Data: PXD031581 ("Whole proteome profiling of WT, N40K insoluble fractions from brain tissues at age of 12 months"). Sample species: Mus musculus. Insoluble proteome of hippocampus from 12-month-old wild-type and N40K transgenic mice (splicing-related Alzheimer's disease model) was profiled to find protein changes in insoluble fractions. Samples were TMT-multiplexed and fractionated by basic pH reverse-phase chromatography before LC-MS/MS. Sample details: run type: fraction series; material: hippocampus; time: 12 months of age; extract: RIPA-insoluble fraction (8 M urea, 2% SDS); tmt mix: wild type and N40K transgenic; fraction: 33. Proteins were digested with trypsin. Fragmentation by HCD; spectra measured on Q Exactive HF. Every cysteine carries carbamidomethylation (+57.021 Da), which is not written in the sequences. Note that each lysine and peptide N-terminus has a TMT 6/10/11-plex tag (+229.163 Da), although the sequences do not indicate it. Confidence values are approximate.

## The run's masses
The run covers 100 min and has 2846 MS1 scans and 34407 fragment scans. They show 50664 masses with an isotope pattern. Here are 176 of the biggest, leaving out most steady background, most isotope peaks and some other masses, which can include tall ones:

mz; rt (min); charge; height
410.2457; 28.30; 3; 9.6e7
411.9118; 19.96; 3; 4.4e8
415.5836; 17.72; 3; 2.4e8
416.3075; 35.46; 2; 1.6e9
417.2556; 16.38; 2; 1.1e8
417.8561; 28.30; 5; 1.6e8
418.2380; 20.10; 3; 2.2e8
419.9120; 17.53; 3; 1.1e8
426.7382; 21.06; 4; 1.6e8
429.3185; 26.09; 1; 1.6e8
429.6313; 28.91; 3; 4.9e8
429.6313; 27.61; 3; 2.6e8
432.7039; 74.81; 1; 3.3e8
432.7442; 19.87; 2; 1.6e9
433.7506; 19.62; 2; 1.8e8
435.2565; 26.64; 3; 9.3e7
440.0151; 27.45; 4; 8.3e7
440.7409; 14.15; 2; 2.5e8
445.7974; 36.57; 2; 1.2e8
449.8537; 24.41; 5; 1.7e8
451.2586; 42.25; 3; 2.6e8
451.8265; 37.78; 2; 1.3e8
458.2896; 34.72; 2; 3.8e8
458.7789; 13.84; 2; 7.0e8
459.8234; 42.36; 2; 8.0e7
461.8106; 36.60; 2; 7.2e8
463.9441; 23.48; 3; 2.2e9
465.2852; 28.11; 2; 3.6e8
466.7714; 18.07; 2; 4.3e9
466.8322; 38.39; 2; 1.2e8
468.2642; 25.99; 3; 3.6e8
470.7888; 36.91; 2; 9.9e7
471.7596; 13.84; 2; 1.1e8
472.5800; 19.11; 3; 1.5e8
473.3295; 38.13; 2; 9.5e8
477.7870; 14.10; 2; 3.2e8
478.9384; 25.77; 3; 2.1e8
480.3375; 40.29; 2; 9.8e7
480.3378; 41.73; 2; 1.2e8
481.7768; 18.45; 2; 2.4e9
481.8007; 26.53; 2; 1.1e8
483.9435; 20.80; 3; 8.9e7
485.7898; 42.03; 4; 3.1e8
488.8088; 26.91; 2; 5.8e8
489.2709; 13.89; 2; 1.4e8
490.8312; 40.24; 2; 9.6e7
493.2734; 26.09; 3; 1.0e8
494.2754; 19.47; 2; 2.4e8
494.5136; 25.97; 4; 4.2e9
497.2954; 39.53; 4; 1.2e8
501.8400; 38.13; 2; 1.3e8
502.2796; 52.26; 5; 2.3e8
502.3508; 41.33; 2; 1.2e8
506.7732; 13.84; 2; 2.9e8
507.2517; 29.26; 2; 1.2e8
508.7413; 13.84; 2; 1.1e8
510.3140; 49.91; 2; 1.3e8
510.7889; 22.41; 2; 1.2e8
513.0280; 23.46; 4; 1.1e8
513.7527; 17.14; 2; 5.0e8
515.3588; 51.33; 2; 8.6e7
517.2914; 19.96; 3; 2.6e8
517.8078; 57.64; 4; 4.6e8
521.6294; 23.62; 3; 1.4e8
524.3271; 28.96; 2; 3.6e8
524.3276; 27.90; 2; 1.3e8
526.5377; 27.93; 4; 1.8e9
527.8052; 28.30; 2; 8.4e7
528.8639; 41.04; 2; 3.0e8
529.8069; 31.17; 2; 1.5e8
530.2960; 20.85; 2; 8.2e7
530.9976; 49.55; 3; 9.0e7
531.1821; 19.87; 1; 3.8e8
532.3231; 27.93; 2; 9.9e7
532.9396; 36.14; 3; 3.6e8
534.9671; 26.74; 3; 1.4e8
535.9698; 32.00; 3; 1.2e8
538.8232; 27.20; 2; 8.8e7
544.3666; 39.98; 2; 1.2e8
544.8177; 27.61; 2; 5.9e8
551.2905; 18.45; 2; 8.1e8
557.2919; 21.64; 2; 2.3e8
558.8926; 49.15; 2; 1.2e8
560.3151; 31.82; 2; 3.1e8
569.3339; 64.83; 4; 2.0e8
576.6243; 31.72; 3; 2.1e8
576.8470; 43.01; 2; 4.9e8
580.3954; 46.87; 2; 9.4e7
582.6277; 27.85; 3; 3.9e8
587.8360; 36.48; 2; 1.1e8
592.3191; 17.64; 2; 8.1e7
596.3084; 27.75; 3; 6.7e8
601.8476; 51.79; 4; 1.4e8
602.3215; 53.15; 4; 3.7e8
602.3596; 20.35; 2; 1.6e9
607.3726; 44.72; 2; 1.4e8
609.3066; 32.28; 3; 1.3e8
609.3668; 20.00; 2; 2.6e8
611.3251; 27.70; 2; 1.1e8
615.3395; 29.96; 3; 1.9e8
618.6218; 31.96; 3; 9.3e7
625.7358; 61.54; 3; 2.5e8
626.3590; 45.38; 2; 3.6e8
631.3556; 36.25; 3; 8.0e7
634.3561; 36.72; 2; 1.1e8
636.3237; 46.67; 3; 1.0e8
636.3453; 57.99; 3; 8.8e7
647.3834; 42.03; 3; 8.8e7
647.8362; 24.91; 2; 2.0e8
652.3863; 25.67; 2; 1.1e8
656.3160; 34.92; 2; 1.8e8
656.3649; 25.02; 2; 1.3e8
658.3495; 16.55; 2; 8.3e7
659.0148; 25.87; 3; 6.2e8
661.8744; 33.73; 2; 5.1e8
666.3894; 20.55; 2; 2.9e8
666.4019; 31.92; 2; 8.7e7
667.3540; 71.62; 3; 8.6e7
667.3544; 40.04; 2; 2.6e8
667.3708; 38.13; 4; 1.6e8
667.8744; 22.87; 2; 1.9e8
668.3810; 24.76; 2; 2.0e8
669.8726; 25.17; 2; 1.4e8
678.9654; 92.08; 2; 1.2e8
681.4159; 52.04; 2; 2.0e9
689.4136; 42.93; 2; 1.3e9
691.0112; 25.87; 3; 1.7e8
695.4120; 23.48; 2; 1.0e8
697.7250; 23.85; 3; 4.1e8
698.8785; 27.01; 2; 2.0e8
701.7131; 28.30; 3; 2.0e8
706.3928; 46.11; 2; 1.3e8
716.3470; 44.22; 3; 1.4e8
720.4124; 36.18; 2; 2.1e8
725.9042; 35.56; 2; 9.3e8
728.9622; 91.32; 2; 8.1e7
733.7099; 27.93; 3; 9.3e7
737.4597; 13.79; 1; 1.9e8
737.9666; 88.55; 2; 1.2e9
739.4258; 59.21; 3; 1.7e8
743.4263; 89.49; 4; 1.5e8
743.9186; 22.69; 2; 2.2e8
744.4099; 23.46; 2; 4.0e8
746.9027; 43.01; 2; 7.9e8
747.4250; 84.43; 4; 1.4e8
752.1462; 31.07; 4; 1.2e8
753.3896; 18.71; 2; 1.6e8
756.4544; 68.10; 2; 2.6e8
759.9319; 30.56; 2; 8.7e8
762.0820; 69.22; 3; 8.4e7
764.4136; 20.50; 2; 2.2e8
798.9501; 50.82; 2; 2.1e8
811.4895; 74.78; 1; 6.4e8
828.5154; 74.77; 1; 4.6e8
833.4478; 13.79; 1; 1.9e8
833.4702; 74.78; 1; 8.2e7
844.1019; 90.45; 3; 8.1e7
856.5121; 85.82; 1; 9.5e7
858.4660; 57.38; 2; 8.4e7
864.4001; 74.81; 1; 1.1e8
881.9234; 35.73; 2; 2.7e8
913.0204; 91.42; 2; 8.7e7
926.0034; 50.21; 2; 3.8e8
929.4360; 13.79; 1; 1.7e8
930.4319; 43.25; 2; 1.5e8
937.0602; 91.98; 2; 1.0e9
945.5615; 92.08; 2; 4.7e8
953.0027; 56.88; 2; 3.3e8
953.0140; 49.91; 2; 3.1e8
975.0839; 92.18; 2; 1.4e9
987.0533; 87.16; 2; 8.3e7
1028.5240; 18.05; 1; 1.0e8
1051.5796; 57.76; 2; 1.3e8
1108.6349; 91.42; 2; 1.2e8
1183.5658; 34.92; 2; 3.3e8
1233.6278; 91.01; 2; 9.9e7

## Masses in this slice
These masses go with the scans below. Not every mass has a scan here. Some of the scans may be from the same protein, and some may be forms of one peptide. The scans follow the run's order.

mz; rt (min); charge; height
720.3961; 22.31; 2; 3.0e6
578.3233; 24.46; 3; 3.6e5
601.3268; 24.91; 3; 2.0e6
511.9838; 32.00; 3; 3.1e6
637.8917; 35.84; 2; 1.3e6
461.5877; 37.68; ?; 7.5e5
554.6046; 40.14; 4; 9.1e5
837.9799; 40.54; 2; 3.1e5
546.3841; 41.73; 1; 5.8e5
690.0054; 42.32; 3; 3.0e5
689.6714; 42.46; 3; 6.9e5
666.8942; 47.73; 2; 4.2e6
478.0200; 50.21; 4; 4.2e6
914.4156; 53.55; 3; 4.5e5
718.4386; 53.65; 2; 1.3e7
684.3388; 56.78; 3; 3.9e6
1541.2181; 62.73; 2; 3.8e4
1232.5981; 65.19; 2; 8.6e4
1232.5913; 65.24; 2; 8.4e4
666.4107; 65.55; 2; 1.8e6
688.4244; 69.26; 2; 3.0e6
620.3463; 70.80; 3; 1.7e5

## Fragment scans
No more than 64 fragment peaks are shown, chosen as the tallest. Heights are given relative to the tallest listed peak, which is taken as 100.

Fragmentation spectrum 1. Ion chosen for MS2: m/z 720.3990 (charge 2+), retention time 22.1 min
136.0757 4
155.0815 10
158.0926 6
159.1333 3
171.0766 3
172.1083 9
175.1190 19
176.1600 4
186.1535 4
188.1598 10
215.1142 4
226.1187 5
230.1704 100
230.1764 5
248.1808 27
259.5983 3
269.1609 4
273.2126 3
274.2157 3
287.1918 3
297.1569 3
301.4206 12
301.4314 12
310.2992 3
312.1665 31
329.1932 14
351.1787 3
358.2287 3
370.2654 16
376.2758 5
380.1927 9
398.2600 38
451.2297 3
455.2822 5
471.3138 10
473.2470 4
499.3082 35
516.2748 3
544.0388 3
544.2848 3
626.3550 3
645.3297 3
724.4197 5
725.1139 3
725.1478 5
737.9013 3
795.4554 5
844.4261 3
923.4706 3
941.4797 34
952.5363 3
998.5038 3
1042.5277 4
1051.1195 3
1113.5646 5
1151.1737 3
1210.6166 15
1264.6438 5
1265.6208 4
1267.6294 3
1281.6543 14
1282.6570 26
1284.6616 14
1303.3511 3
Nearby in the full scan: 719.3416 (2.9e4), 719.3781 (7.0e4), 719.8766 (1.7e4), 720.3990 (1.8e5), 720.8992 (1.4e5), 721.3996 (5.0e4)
Peptide candidates: {"PATPGAATAGSPGR": "almost certain, 99%"}
Identified fragments: 175.1190 y_1, 329.1932 y_3, 473.2470 y_5, 544.2848 y_6, 645.3297 y_7, 844.4261 y_10, 941.4797 y_11, 1042.5277 y_12, 1113.5646 y_13, 398.2600 b_2, 499.3082 b_3, 724.4197 b_6, 795.4554 b_7, 158.0926 y_1-17, 215.1142 y_2-17, 312.1665 y_3-17, 923.4706 y_11-18, 370.2654 a_2, 471.3138 a_3, 226.1187 int(PGA), 297.1569 int(PGAA), 230.1704 tag ion

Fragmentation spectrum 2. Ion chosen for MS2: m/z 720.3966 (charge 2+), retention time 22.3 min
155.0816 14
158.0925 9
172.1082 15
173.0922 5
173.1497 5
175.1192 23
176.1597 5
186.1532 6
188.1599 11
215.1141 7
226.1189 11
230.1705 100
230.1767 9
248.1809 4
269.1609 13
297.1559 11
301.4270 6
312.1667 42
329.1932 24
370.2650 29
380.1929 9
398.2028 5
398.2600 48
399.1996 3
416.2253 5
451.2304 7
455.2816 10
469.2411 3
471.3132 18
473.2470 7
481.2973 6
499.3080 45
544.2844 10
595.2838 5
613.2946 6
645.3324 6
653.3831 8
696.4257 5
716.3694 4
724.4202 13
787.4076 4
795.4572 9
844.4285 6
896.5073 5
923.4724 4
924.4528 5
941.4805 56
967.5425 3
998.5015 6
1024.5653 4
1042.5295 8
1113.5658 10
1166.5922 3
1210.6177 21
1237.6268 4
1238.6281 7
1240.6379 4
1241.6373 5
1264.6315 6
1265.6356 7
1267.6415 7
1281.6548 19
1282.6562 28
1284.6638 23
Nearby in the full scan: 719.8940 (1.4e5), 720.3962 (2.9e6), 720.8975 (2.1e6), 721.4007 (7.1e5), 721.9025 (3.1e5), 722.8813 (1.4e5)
Same precursor as scan 1 and at about the same time. Shared peaks include that scan's y_3, y_5, y_6, y_7, y_10, y_11, y_12 and y_13.
Peptide candidates: {"PATPGAATAGSPGR": "almost certain, 99%"}
Identified fragments: 175.1192 y_1, 329.1932 y_3, 416.2253 y_4, 473.2470 y_5, 544.2844 y_6, 645.3324 y_7, 716.3694 y_8, 787.4076 y_9, 844.4285 y_10, 941.4805 y_11, 1042.5295 y_12, 1113.5658 y_13, 398.2600 b_2, 499.3080 b_3, 653.3831 b_5, 724.4202 b_6, 795.4572 b_7, 896.5073 b_8, 967.5425 b_9, 1024.5653 b_10, 158.0925 y_1-17, 215.1141 y_2-17, 312.1667 y_3-17, 399.1996 y_4-17, 923.4724 y_11-18, 924.4528 y_11-17, 481.2973 b_3-18, 370.2650 a_2, 471.3132 a_3, 696.4257 a_6, 155.0816 int(PG), 173.0922 int(AT), 226.1189 int(PGA), 297.1559 int(PGAA), 398.2028 int(PGAAT), 469.2411 int(PGAATA), 230.1705 tag ion

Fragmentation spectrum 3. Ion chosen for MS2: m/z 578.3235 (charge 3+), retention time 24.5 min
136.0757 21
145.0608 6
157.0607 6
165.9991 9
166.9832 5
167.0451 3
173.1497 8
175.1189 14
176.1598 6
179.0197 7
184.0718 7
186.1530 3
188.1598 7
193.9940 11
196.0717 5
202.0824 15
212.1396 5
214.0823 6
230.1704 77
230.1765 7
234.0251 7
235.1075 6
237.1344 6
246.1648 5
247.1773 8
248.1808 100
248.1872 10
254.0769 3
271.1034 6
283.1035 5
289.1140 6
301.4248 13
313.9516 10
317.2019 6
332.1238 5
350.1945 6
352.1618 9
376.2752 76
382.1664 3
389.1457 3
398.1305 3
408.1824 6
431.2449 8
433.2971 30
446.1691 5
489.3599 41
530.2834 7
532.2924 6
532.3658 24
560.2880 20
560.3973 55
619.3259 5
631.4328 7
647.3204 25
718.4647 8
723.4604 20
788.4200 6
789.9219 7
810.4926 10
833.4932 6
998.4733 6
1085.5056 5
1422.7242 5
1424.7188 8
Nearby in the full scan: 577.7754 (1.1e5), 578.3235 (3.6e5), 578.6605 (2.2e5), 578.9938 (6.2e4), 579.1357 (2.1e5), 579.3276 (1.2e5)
Peptide candidates: {"SNESPRDSVVGK": "almost certain, 99%"}
Identified fragments: 376.2752 y_1, 433.2971 y_2, 532.3658 y_3, 631.4328 y_4, 718.4647 y_5, 833.4932 y_6, 317.2019 b_1, 431.2449 b_2, 560.2880 b_3, 647.3204 b_4, 998.4733 b_7-17, 1085.5056 b_8-17, 532.2924 a_3, 619.3259 a_4, 230.1704 tag ion

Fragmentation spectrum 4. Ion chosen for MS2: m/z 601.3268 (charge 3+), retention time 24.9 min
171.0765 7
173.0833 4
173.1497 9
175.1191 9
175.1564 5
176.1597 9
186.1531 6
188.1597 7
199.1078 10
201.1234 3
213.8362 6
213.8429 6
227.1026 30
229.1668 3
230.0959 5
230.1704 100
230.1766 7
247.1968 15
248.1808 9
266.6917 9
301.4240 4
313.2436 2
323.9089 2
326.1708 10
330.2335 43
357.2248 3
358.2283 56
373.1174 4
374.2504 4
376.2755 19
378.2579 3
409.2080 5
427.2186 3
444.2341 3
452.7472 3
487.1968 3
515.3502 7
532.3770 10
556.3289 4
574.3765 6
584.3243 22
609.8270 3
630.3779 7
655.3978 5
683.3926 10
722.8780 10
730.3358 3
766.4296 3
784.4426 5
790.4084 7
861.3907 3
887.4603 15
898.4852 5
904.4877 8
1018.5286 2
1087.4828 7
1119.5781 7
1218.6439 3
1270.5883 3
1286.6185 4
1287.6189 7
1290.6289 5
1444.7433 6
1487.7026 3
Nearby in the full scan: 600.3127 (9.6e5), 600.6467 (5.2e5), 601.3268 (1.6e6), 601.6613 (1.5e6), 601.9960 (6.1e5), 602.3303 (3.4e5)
Peptide candidates: {"QPEVTNPCDRK": "almost certain, 99%"}
Identified fragments: 376.2755 y_1, 532.3770 y_2, 266.6917 y_2^2, 904.4877 y_5, 452.7472 y_5^2, 1018.5286 y_6, 1119.5781 y_7, 1218.6439 y_8, 609.8270 y_8^2, 1444.7433 y_10, 722.8780 y_10^2, 358.2283 b_1, 584.3243 b_3, 683.3926 b_4, 784.4426 b_5, 898.4852 b_6, 1270.5883 b_9, 515.3502 y_2-17, 630.3779 y_3-17, 790.4084 y_4-17, 887.4603 y_5-17, 444.2341 y_5-17^2, 766.4296 b_5-18, 330.2335 a_1, 556.3289 a_3, 655.3978 a_4, 199.1078 int(PE-28), 201.1234 int(VT), 227.1026 int(PE), 326.1708 int(PEV), 373.1174 int(PCD), 427.2186 int(PEVT), 230.1704 tag ion

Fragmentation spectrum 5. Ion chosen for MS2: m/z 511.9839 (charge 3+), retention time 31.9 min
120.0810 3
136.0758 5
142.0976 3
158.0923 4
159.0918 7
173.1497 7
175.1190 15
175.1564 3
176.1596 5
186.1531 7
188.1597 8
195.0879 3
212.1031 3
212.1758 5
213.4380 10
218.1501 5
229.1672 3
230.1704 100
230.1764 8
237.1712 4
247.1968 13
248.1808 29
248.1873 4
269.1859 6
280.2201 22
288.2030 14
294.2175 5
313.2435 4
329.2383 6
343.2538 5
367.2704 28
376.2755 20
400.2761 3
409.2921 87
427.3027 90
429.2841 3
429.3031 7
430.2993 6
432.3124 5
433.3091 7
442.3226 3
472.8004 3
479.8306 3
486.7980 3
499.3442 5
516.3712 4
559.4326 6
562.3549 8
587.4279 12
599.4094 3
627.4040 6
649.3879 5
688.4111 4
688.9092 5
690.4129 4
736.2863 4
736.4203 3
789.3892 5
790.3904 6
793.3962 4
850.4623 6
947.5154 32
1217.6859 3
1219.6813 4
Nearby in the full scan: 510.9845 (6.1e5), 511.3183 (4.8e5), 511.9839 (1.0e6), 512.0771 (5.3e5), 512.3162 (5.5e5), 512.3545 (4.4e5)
Peptide candidates: {"KPGGSSWK": "almost certain, 99%"}
Identified fragments: 376.2755 y_1, 562.3549 y_2, 649.3879 y_3, 736.4203 y_4, 850.4623 y_6, 947.5154 y_7, 587.4279 b_1, 294.2175 b_1^2, 486.7980 b_6^2, 559.4326 a_1, 159.0918 imm W, 230.1704 tag ion

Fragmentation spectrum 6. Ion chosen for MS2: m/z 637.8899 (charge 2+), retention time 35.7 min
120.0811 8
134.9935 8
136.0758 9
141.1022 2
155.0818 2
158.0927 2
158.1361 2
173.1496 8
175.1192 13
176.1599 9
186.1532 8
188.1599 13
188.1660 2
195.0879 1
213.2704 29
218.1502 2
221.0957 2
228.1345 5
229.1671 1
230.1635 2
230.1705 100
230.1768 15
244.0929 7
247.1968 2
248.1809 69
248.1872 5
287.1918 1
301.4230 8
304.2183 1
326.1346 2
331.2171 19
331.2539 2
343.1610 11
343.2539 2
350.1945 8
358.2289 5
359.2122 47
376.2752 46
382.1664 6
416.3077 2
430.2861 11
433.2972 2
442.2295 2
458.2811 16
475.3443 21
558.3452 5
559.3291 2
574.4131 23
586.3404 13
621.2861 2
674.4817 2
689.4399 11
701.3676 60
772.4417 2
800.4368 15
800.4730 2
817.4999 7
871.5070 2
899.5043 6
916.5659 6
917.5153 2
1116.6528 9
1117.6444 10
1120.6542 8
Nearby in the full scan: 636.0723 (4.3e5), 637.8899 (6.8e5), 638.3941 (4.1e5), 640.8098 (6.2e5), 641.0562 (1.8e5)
Peptide candidates: {"EVQDVVK": "almost certain, 99%"}
Identified fragments: 376.2752 y_1, 475.3443 y_2, 574.4131 y_3, 689.4399 y_4, 817.4999 y_5, 916.5659 y_6, 359.2122 b_1, 458.2811 b_2, 586.3404 b_3, 701.3676 b_4, 800.4368 b_5, 899.5043 b_6, 800.4730 y_5-17, 331.2171 a_1, 430.2861 a_2, 558.3452 a_3, 772.4417 a_5, 871.5070 a_6, 228.1345 int(VQ), 244.0929 int(QD), 343.1610 int(VQD), 442.2295 int(VQDV), 230.1705 tag ion

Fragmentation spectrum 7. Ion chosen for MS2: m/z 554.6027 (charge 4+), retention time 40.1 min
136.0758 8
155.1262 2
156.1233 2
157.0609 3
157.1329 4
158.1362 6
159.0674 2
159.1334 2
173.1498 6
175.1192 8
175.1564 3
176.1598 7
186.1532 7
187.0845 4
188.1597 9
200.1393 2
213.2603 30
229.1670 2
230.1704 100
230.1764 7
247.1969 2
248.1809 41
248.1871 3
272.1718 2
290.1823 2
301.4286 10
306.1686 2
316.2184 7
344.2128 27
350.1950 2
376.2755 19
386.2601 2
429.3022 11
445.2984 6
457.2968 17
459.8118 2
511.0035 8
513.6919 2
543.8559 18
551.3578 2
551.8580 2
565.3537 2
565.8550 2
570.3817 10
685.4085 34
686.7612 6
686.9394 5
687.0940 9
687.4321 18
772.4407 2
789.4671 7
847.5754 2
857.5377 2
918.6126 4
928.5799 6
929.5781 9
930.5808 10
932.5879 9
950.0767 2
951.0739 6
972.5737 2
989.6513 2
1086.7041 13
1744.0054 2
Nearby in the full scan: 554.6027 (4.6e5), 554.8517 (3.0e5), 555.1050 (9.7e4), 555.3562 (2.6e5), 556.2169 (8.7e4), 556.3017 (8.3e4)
Peptide candidates: {"NILDSKPAANKK": "almost certain, 99%"}
Identified fragments: 376.2755 y_1, 847.5754 y_3, 918.6126 y_4, 459.8118 y_4^2, 989.6513 y_5, 1086.7041 y_6, 543.8559 y_6^2, 511.0035 y_8^3, 344.2128 b_1, 457.2968 b_2, 570.3817 b_3, 685.4085 b_4, 772.4407 b_5, 565.3537 b_6^2, 316.2184 a_1, 429.3022 a_2, 230.1704 tag ion, 565.8550 b_6^2 iso1

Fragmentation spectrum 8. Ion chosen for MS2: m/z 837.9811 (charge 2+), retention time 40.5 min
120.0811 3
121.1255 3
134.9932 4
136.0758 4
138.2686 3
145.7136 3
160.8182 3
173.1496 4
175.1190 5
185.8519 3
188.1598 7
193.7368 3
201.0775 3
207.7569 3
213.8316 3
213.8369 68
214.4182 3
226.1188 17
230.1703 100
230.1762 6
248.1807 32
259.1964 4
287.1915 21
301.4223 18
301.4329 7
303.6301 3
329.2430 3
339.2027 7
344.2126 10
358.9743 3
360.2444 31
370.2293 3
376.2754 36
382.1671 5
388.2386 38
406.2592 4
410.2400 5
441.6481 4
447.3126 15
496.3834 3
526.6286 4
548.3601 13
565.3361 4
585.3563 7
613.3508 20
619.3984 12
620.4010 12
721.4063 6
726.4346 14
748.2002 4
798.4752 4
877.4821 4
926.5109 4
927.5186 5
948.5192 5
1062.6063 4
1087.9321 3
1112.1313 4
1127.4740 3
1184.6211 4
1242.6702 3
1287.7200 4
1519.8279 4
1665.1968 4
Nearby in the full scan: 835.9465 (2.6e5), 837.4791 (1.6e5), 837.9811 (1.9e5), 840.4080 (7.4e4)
Peptide candidates: {"GTPQLAEEATAK picked at isotope +1": "almost certain, 99%"}
Identified fragments: 376.2754 y_1, 447.3126 y_2, 548.3601 y_3, 619.3984 y_4, 877.4821 y_6, 948.5192 y_7, 287.1915 b_1, 388.2386 b_2, 613.3508 b_4, 726.4346 b_5, 926.5109 b_7, 370.2293 b_2-18, 259.1964 a_1, 360.2444 a_2, 585.3563 a_4, 339.2027 int(PQL), 410.2400 int(PQLA), 230.1703 tag ion, 620.4010 y_4 iso1, 927.5186 b_7 iso1

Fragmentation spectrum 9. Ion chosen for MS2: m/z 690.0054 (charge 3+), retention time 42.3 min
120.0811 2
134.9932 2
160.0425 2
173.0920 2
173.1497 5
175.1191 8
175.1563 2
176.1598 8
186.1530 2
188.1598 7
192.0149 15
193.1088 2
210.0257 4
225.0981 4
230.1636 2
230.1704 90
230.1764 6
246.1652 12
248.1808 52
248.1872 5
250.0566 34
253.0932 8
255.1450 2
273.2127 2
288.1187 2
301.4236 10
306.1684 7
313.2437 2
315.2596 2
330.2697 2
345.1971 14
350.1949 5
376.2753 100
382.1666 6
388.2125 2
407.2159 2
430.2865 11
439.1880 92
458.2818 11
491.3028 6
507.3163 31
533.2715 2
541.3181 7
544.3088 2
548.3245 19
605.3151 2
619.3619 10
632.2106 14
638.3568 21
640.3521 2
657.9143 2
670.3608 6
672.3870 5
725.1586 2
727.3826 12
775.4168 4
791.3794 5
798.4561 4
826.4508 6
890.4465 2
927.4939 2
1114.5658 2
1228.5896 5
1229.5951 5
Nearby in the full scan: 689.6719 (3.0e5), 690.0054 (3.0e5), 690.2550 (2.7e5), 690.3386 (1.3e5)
Peptide candidates: {"DIM[+15.9949]EGVTADDHMMK picked at isotope +1": "almost certain, 99%"}
Identified fragments: 376.2753 y_1, 507.3163 y_2, 638.3568 y_3, 775.4168 y_4, 388.2125 y_4^2, 345.1971 b_1, 458.2818 b_2, 605.3151 b_3, 791.3794 b_5, 890.4465 b_6, 541.3181 b_3-64, 670.3608 b_4-64, 727.3826 b_5-64, 826.4508 b_6-64, 927.4939 b_7-64, 1228.5896 b_10-64, 430.2865 a_2, 288.1187 int(TAD), 230.1704 tag ion, 1229.5951 b_10-64 iso1

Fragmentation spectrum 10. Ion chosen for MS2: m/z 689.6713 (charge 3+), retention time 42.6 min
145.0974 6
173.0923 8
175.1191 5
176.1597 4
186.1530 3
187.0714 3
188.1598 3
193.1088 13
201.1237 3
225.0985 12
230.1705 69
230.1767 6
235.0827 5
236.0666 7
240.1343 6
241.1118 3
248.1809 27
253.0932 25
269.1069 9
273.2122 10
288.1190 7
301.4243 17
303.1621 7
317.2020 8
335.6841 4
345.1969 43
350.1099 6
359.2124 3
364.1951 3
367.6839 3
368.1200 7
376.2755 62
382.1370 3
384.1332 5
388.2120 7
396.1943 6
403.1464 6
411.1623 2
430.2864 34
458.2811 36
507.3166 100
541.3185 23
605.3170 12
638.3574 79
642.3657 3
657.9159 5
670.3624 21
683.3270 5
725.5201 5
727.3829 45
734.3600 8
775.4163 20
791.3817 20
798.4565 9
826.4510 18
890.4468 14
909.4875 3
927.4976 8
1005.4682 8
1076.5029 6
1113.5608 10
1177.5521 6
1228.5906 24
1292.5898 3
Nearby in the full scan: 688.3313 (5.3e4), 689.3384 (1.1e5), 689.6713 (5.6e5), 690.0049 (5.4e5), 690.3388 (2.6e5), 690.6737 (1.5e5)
Peptide candidates: {"DIM[+15.9949]EGVTADDHMMK": "almost certain, 99%"}
Identified fragments: 376.2755 y_1, 507.3166 y_2, 638.3574 y_3, 775.4163 y_4, 388.2120 y_4^2, 1005.4682 y_6, 1076.5029 y_7, 345.1969 b_1, 458.2811 b_2, 605.3170 b_3, 734.3600 b_4, 791.3817 b_5, 890.4468 b_6, 1177.5521 b_9, 1292.5898 b_10, 541.3185 b_3-64, 670.3624 b_4-64, 727.3829 b_5-64, 826.4510 b_6-64, 927.4976 b_7-64, 1113.5608 b_9-64, 1228.5906 b_10-64, 317.2020 a_1, 430.2864 a_2, 145.0974 int(TA-28), 173.0923 int(TA), 187.0714 int(EG), 201.1237 int(VT), 225.0985 int(DH-28), 241.1118 int(HM-28), 253.0932 int(DH), 269.1069 int(HM), 288.1190 int(TAD), 368.1200 int(DDH), 384.1332 int(DHM), 403.1464 int(TADD), 230.1705 tag ion

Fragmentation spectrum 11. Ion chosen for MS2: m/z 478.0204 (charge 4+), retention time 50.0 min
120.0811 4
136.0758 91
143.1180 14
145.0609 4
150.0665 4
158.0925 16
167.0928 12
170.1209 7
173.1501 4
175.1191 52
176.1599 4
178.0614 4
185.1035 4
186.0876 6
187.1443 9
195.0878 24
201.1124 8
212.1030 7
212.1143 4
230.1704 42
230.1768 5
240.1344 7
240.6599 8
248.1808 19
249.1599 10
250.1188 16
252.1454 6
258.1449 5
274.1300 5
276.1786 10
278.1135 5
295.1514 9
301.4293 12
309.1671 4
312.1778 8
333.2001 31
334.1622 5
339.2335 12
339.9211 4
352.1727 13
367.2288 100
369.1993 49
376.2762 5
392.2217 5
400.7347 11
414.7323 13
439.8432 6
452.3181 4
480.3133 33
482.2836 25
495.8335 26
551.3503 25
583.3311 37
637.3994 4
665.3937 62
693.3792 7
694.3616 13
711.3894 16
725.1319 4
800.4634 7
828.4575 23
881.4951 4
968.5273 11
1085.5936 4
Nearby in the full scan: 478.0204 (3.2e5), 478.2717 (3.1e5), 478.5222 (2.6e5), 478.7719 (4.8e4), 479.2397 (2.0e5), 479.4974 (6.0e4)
Peptide candidates: {"HIANYISGIQTIGHR": "almost certain, 99%"}
Identified fragments: 175.1191 y_1, 312.1778 y_2, 369.1993 y_3, 185.1035 y_3^2, 482.2836 y_4, 583.3311 y_5, 711.3894 y_6, 881.4951 y_8, 968.5273 y_9, 367.2288 b_1, 480.3133 b_2, 240.6599 b_2^2, 551.3503 b_3, 276.1786 b_3^2, 665.3937 b_4, 333.2001 b_4^2, 828.4575 b_5, 414.7323 b_5^2, 1085.5936 b_8, 158.0925 y_1-17, 295.1514 y_2-17, 352.1727 y_3-17, 693.3792 y_6-18, 694.3616 y_6-17, 339.2335 a_1, 452.3181 a_2, 637.3994 a_4, 800.4634 a_5, 145.0609 int(SG), 167.0928 int(GH-28), 186.0876 int(AN), 195.0878 int(GH), 240.1344 int(ISG-18), 250.1188 int(NY-28), 258.1449 int(ISG), 278.1135 int(NY), 136.0758 imm Y, 230.1704 tag ion

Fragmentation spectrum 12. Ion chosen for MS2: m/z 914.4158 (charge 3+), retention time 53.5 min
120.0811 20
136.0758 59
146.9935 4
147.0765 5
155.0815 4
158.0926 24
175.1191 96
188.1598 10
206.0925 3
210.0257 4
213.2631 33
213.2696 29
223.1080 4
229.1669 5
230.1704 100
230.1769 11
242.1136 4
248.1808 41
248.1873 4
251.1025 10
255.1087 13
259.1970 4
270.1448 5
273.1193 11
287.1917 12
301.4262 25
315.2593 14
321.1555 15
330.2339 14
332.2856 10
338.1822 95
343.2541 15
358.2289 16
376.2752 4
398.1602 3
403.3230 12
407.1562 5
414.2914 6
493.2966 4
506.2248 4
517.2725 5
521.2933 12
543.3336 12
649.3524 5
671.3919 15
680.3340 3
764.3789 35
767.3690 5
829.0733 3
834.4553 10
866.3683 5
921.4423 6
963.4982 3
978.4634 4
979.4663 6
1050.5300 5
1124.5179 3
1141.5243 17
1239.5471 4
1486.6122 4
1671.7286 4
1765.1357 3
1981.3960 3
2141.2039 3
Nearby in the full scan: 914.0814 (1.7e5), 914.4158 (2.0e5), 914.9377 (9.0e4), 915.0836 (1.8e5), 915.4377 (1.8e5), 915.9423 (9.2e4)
Peptide candidates: {"GAYQDFNGMDRDYGPGSYGGLDR picked at isotope +1": "highly likely, 90%", "GAYQDFN[+0.9840]GMDRDYGPGSYGGLDR": "less likely, 5%"}
Identified fragments, assuming the first: 175.1191 y_1, 517.2725 y_5, 680.3340 y_6, 767.3690 y_7, 921.4423 y_9, 978.4634 y_10, 1141.5243 y_11, 287.1917 b_1, 358.2289 b_2, 521.2933 b_3, 649.3524 b_4, 764.3789 b_5, 158.0926 y_1-17, 273.1193 y_2-17, 259.1970 a_1, 330.2339 a_2, 493.2966 a_3, 242.1136 int(PGS), 407.1562 int(YQD), 120.0811 imm F, 136.0758 imm Y, 230.1704 tag ion, 979.4663 y_10 iso1

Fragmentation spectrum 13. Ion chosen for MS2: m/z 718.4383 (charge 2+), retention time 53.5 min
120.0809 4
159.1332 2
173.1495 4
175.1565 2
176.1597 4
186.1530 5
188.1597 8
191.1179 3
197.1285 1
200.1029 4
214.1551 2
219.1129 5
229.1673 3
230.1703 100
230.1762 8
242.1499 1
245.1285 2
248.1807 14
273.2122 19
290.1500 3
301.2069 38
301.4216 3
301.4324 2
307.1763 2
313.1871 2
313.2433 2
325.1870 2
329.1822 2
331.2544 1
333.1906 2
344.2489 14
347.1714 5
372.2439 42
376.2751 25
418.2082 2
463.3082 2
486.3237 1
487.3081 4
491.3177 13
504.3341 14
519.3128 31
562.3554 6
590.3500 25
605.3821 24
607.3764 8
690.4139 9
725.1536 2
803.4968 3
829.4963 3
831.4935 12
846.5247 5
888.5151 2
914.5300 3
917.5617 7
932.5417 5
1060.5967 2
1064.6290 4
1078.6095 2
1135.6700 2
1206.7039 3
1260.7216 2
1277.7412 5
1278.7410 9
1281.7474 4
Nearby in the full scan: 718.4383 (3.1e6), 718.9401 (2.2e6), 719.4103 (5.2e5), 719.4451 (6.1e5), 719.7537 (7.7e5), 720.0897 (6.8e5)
Peptide candidates: {"AAFAQLTQK": "almost certain, 99%"}
Identified fragments: 376.2751 y_1, 504.3341 y_2, 605.3821 y_3, 846.5247 y_5, 917.5617 y_6, 1064.6290 y_7, 1135.6700 y_8, 301.2069 b_1, 372.2439 b_2, 519.3128 b_3, 590.3500 b_4, 831.4935 b_6, 932.5417 b_7, 1060.5967 b_8, 486.3237 y_2-18, 487.3081 y_2-17, 829.4963 y_5-17, 914.5300 b_7-18, 273.2122 a_1, 344.2489 a_2, 491.3177 a_3, 562.3554 a_4, 803.4968 a_6, 191.1179 int(AF-28), 200.1029 int(AQ), 214.1551 int(QL-28), 219.1129 int(AF), 242.1499 int(QL), 290.1500 int(AFA), 313.1871 int(AQL), 347.1714 int(FAQ), 418.2082 int(AFAQ), 120.0809 imm F, 230.1703 tag ion

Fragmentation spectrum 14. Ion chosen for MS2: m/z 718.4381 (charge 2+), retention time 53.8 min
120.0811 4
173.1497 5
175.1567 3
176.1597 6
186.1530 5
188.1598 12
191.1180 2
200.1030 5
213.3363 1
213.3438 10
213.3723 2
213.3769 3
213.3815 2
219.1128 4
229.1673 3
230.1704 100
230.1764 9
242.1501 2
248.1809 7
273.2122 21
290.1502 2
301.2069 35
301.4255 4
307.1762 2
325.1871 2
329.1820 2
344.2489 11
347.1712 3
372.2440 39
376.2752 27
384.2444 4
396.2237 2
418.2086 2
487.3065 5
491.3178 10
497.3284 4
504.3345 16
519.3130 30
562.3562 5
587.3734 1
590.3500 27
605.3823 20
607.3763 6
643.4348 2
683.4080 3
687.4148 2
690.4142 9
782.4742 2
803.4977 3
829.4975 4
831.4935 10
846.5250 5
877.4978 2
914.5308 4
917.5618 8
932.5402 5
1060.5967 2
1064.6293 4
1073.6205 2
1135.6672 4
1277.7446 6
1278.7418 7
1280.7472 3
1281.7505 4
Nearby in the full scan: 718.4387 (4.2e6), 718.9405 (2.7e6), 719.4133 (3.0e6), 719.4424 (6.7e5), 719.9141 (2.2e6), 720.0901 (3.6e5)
The same precursor as scan 13 and at about the same time. Recurring here: that scan's b_8, y_1, y_2, y_3, y_5, y_6, y_7 and y_8.
Peptide candidates: {"AAFAQLTQK": "almost certain, 99%"}
Identified fragments: 376.2752 y_1, 504.3345 y_2, 605.3823 y_3, 846.5250 y_5, 917.5618 y_6, 1064.6293 y_7, 1135.6672 y_8, 301.2069 b_1, 372.2440 b_2, 519.3130 b_3, 590.3500 b_4, 831.4935 b_6, 932.5402 b_7, 1060.5967 b_8, 487.3065 y_2-17, 587.3734 y_3-18, 829.4975 y_5-17, 914.5308 b_7-18, 273.2122 a_1, 344.2489 a_2, 491.3178 a_3, 562.3562 a_4, 803.4977 a_6, 191.1180 int(AF-28), 200.1030 int(AQ), 219.1128 int(AF), 242.1501 int(QL), 290.1502 int(AFA), 347.1712 int(FAQ), 418.2086 int(AFAQ), 120.0811 imm F, 230.1704 tag ion

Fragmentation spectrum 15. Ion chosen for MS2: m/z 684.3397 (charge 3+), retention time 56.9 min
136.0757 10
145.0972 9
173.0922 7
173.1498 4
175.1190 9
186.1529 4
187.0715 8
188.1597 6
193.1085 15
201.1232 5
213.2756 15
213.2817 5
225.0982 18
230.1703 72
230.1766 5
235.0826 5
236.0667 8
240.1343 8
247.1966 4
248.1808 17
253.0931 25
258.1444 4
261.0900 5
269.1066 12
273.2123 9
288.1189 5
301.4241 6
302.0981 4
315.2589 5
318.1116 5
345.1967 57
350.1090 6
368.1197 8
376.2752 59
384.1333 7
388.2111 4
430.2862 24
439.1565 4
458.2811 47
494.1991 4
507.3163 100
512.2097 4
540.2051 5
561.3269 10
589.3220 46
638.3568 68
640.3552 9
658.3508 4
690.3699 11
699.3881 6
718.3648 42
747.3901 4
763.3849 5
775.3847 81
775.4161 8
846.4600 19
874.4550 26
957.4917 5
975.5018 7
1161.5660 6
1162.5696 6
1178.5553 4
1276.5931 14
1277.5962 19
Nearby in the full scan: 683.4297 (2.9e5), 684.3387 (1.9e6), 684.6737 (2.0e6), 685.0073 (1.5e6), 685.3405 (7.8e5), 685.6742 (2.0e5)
Compared with scan 10, the neutral mass is about 15.99 Da lighter. Shared peaks include that scan's b_1, b_2, y_1, y_2, y_3, y_4 and y_4^2. Shifted by that mass: that scan's b_3 to 589.3220, b_4 to 718.3648, b_5 to 775.3847, b_6 to 874.4550, b_9 to 1161.5660.
Peptide candidates: {"DIMEGVTADDHMMK": "almost certain, 99%"}
Identified fragments: 376.2752 y_1, 507.3163 y_2, 638.3568 y_3, 775.4161 y_4, 388.2111 y_4^2, 345.1967 b_1, 458.2811 b_2, 589.3220 b_3, 718.3648 b_4, 775.3847 b_5, 874.4550 b_6, 975.5018 b_7, 1161.5660 b_9, 1276.5931 b_10, 957.4917 b_7-18, 430.2862 a_2, 561.3269 a_3, 690.3699 a_4, 747.3901 a_5, 846.4600 a_6, 145.0972 int(TA-28), 173.0922 int(TA), 187.0715 int(EG), 201.1232 int(VT), 225.0982 int(DH-28), 240.1343 int(GVT-18), 253.0931 int(DH), 258.1444 int(GVT), 261.0900 int(ME), 269.1066 int(HM), 288.1189 int(TAD), 302.0981 int(ADD), 318.1116 int(MEG), 368.1197 int(DDH), 384.1333 int(DHM), 439.1565 int(ADDH), 230.1703 tag ion, 1162.5696 b_9 iso1, 1277.5962 b_10 iso1

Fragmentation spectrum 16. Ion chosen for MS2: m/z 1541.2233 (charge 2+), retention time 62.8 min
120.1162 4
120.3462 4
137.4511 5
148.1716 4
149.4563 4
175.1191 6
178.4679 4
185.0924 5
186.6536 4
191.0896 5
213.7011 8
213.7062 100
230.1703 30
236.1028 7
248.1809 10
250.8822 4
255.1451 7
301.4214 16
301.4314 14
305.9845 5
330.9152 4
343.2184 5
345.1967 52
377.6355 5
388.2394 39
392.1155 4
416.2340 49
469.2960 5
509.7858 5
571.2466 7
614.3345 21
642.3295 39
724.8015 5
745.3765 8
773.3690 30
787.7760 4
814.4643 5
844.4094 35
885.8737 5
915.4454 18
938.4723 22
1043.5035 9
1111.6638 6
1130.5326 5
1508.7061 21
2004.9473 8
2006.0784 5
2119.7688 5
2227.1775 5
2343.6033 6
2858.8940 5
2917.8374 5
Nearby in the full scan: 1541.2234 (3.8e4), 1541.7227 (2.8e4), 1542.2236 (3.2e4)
Peptide candidates: {"DAPEMAAQSPCSVPSQGSNPSFFSTPR": "highly likely, 90%"}
Identified fragments: 175.1191 y_1, 938.4723 y_8, 1508.7061 y_14, 345.1967 b_1, 416.2340 b_2, 642.3295 b_4, 773.3690 b_5, 844.4094 b_6, 915.4454 b_7, 1043.5035 b_8, 1130.5326 b_9, 255.1451 y_2-17, 388.2394 a_2, 614.3345 a_4, 745.3765 a_5, 185.0924 int(SP), 571.2466 int(PSQGSN), 230.1703 tag ion

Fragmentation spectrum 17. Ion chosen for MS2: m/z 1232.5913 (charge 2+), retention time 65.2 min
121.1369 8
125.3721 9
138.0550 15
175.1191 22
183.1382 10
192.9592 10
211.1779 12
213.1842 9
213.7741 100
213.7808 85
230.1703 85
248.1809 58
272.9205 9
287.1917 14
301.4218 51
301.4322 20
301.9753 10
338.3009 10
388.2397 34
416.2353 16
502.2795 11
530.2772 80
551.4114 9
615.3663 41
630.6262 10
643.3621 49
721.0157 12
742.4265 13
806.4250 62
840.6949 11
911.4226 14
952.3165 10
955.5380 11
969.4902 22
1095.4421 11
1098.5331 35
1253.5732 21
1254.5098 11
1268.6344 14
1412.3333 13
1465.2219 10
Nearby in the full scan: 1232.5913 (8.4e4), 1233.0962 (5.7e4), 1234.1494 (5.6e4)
Peptide candidates: {"GENLYYEIGVGEGTSYSGPSR": "highly likely, 90%"}
Identified fragments: 175.1191 y_1, 911.4226 y_9, 1253.5732 y_13, 287.1917 b_1, 416.2353 b_2, 530.2772 b_3, 643.3621 b_4, 806.4250 b_5, 969.4902 b_6, 1098.5331 b_7, 1268.6344 b_9, 388.2397 a_2, 502.2795 a_3, 615.3663 a_4, 230.1703 tag ion

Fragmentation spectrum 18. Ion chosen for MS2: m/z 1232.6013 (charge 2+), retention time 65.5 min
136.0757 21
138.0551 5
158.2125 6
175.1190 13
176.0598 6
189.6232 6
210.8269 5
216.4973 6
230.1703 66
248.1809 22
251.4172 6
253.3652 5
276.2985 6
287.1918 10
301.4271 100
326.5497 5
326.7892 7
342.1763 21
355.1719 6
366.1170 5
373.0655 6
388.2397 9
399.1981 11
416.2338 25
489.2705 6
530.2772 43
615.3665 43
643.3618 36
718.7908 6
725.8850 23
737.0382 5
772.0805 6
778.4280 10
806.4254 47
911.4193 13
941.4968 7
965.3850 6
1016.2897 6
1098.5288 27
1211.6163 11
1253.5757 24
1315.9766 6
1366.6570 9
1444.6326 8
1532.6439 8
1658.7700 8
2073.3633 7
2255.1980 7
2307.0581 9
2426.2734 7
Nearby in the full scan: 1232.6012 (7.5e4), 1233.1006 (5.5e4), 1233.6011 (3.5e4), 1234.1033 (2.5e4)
The same precursor as scan 17 and at about the same time. The peaks in common include that scan's b_2, b_3, b_4, b_5, b_7, y_1, y_9 and y_13.
Peptide candidates: {"GENLYYEIGVGEGTSYSGPSR": "highly likely, 90%"}
Identified fragments: 175.1190 y_1, 911.4193 y_9, 1253.5757 y_13, 1366.6570 y_14, 1658.7700 y_16, 287.1918 b_1, 416.2338 b_2, 530.2772 b_3, 643.3618 b_4, 806.4254 b_5, 1098.5288 b_7, 1211.6163 b_8, 342.1763 y_3-17, 399.1981 y_4-17, 388.2397 a_2, 615.3665 a_4, 778.4280 a_5, 136.0757 imm Y, 230.1703 tag ion

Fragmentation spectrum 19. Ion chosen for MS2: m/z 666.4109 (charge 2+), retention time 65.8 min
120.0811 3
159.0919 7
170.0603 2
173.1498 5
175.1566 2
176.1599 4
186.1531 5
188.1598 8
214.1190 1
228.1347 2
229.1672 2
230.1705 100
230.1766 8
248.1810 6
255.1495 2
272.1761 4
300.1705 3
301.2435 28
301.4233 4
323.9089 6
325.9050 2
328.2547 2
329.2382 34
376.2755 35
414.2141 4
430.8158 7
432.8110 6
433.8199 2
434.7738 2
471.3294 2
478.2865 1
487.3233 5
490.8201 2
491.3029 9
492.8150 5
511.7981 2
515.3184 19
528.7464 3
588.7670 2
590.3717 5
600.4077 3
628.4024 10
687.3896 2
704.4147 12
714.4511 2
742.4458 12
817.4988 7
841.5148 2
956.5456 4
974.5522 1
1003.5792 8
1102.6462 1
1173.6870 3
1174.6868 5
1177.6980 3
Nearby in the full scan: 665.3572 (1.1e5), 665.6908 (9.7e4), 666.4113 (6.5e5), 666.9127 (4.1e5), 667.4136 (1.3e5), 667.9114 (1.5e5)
Peptide candidates: {"VWLNVDK": "almost certain, 99%"}
Identified fragments: 376.2755 y_1, 491.3029 y_2, 590.3717 y_3, 704.4147 y_4, 817.4988 y_5, 1003.5792 y_6, 329.2382 b_1, 515.3184 b_2, 628.4024 b_3, 742.4458 b_4, 841.5148 b_5, 956.5456 b_6, 687.3896 y_4-17, 301.2435 a_1, 487.3233 a_2, 600.4077 a_3, 714.4511 a_4, 214.1190 int(NV), 228.1347 int(LN), 272.1761 int(WL-28), 300.1705 int(WL), 414.2141 int(WLN), 159.0919 imm W, 230.1705 tag ion

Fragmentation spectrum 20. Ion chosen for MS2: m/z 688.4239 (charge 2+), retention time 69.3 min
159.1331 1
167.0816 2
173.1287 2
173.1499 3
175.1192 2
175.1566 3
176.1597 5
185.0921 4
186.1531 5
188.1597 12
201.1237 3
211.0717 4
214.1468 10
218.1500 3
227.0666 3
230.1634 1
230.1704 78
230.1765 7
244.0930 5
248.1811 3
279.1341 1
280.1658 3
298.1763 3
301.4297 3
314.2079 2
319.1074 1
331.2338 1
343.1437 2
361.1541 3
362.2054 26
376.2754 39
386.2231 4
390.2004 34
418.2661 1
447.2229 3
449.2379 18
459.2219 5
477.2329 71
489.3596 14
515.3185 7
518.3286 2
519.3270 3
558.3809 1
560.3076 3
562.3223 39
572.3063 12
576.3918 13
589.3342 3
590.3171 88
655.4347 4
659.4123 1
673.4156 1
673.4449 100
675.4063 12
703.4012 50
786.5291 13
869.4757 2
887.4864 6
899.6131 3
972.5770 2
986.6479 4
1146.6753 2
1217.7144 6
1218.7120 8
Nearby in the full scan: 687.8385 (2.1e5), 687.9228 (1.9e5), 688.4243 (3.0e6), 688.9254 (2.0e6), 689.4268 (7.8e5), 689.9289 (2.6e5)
Peptide candidates: {"CSLLPSLK": "almost certain, 99%"}
Identified fragments: 376.2754 y_1, 489.3596 y_2, 576.3918 y_3, 673.4449 y_4, 786.5291 y_5, 899.6131 y_6, 986.6479 y_7, 390.2004 b_1, 477.2329 b_2, 590.3171 b_3, 703.4012 b_4, 887.4864 b_6, 558.3809 y_3-18, 655.4347 y_4-18, 459.2219 b_2-18, 572.3063 b_3-18, 869.4757 b_6-18, 362.2054 a_1, 449.2379 a_2, 562.3223 a_3, 675.4063 a_4, 167.0816 int(PS-18), 173.1287 int(SL-28), 185.0921 int(PS), 201.1237 int(SL), 280.1658 int(LPS-18), 298.1763 int(LPS), 314.2079 int(SLL), 230.1704 tag ion

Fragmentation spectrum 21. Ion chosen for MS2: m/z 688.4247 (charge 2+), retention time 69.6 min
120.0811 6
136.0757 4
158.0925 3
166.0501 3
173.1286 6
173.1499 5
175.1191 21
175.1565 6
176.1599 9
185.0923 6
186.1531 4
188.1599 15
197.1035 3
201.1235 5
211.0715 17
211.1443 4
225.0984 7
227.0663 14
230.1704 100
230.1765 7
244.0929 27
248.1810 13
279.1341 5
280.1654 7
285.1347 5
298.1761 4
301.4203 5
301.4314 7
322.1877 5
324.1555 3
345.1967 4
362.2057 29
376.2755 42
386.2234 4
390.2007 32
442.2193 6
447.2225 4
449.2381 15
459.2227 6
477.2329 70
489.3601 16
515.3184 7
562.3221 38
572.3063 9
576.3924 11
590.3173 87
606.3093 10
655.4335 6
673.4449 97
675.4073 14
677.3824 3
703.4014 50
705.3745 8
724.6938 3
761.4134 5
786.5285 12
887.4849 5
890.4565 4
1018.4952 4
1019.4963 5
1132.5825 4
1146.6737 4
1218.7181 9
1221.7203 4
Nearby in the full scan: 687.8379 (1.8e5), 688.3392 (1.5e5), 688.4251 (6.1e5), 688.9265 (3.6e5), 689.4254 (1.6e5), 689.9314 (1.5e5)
Same precursor as scan 20 and at about the same time. Shared peaks include that scan's b_3, b_4, b_6, y_1, y_2, y_3, y_4 and y_5.
Peptide candidates: {"CSLLPSLK": "almost certain, 99%"}
Identified fragments: 376.2755 y_1, 489.3601 y_2, 576.3924 y_3, 673.4449 y_4, 786.5285 y_5, 390.2007 b_1, 477.2329 b_2, 590.3173 b_3, 703.4014 b_4, 887.4849 b_6, 655.4335 y_4-18, 459.2227 b_2-18, 572.3063 b_3-18, 362.2057 a_1, 449.2381 a_2, 562.3221 a_3, 675.4073 a_4, 173.1286 int(SL-28), 185.0923 int(PS), 201.1235 int(SL), 211.1443 int(LP), 280.1654 int(LPS-18), 298.1761 int(LPS), 230.1704 tag ion

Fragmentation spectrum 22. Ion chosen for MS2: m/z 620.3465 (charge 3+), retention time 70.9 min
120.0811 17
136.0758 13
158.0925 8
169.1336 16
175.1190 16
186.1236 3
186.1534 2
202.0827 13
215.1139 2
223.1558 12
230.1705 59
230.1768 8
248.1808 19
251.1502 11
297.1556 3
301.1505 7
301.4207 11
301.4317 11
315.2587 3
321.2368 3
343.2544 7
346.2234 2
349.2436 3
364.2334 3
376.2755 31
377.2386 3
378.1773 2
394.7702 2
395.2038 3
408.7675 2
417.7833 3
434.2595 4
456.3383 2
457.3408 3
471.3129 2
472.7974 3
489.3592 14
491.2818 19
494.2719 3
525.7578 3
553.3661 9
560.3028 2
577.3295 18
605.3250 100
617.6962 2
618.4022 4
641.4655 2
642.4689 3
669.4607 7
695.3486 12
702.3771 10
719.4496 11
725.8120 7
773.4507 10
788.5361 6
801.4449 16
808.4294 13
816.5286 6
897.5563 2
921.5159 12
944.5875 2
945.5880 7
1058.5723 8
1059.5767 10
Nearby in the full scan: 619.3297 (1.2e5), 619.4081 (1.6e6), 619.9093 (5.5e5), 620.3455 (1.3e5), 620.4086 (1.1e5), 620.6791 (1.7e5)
Peptide candidates: {"FGGNPVHLISNVYGR": "almost certain, 99%"}
Identified fragments: 175.1190 y_1, 395.2038 y_3, 494.2719 y_4, 695.3486 y_6, 808.4294 y_7, 921.5159 y_8, 1058.5723 y_9, 377.2386 b_1, 434.2595 b_2, 491.2818 b_3, 605.3250 b_4, 702.3771 b_5, 801.4449 b_6, 158.0925 y_1-17, 215.1139 y_2-17, 378.1773 y_3-17, 349.2436 a_1, 577.3295 a_4, 773.4507 a_6, 202.0827 int(SN), 223.1558 int(HL-28), 251.1502 int(HL), 301.1505 int(SNV), 364.2334 int(HLI), 120.0811 imm F, 136.0758 imm Y, 230.1705 tag ion, 1059.5767 y_9 iso1

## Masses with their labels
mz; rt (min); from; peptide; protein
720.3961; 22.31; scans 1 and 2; PATPGAATAGSPGR; Adgrb2
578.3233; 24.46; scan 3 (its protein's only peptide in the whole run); SNESPRDSVVGK; Hycc2 (or a close relative) (rests on one peptide)
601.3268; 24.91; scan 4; QPEVTNPCDRK; Lrp1
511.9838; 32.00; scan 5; KPGGSSWK; Arhgap33
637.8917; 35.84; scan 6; EVQDVVK; Adgrb2
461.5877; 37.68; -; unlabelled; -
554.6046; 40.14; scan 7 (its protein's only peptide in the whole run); NILDSKPAANKK; Coro1c (rests on one peptide)
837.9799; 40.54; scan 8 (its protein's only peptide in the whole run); GTPQLAEEATAK picked at isotope +1; Mast2 (rests on one peptide)
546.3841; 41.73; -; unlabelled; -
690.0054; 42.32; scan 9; DIM[+15.9949]EGVTADDHMMK picked at isotope +1; Znf326
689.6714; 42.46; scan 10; DIM[+15.9949]EGVTADDHMMK; Znf326
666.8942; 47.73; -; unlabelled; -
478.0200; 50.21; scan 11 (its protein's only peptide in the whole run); HIANYISGIQTIGHR; Sf3b3 (rests on one peptide)
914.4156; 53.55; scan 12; GAYQDFNGMDRDYGPGSYGGLDR picked at isotope +1; Znf326
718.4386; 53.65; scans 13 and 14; AAFAQLTQK; Znf365
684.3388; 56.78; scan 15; DIMEGVTADDHMMK; Znf326
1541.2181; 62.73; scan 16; DAPEMAAQSPCSVPSQGSNPSFFSTPR; Arhgap33
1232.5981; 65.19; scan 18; GENLYYEIGVGEGTSYSGPSR; Arhgap33
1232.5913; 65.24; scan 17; GENLYYEIGVGEGTSYSGPSR; Arhgap33
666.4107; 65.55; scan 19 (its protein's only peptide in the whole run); VWLNVDK; Inpp4a (rests on one peptide)
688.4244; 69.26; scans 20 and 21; CSLLPSLK; Znf365
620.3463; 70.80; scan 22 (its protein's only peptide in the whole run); FGGNPVHLISNVYGR; Tardbp (rests on one peptide)

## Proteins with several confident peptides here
- Scans 1, 2 and 6: 2 peptides of Adhesion G protein-coupled receptor B2 (Adgrb2, Q8CGM1). These scans cover residues 765-778 and 1202-1208 of its 1561 residues.
- Scans 5, 16, 17 and 18: 3 peptides of Rho GTPase-activating protein 33 (Arhgap33, Q80YF9). These scans cover residues 609-616, 1031-1057 and 1101-1121 of its 1305 residues.
- Scans 9, 10, 12 and 15: 2 peptides of DBIRD complex subunit ZNF326 (Znf326, O88291). These scans cover residues 14-36 and 388-401 of its 580 residues.
- Scans 13, 14, 20 and 21: 2 peptides of Protein ZNF365 (Znf365, Q8BG89). These scans cover residues 62-69 and 200-208 of its 408 residues.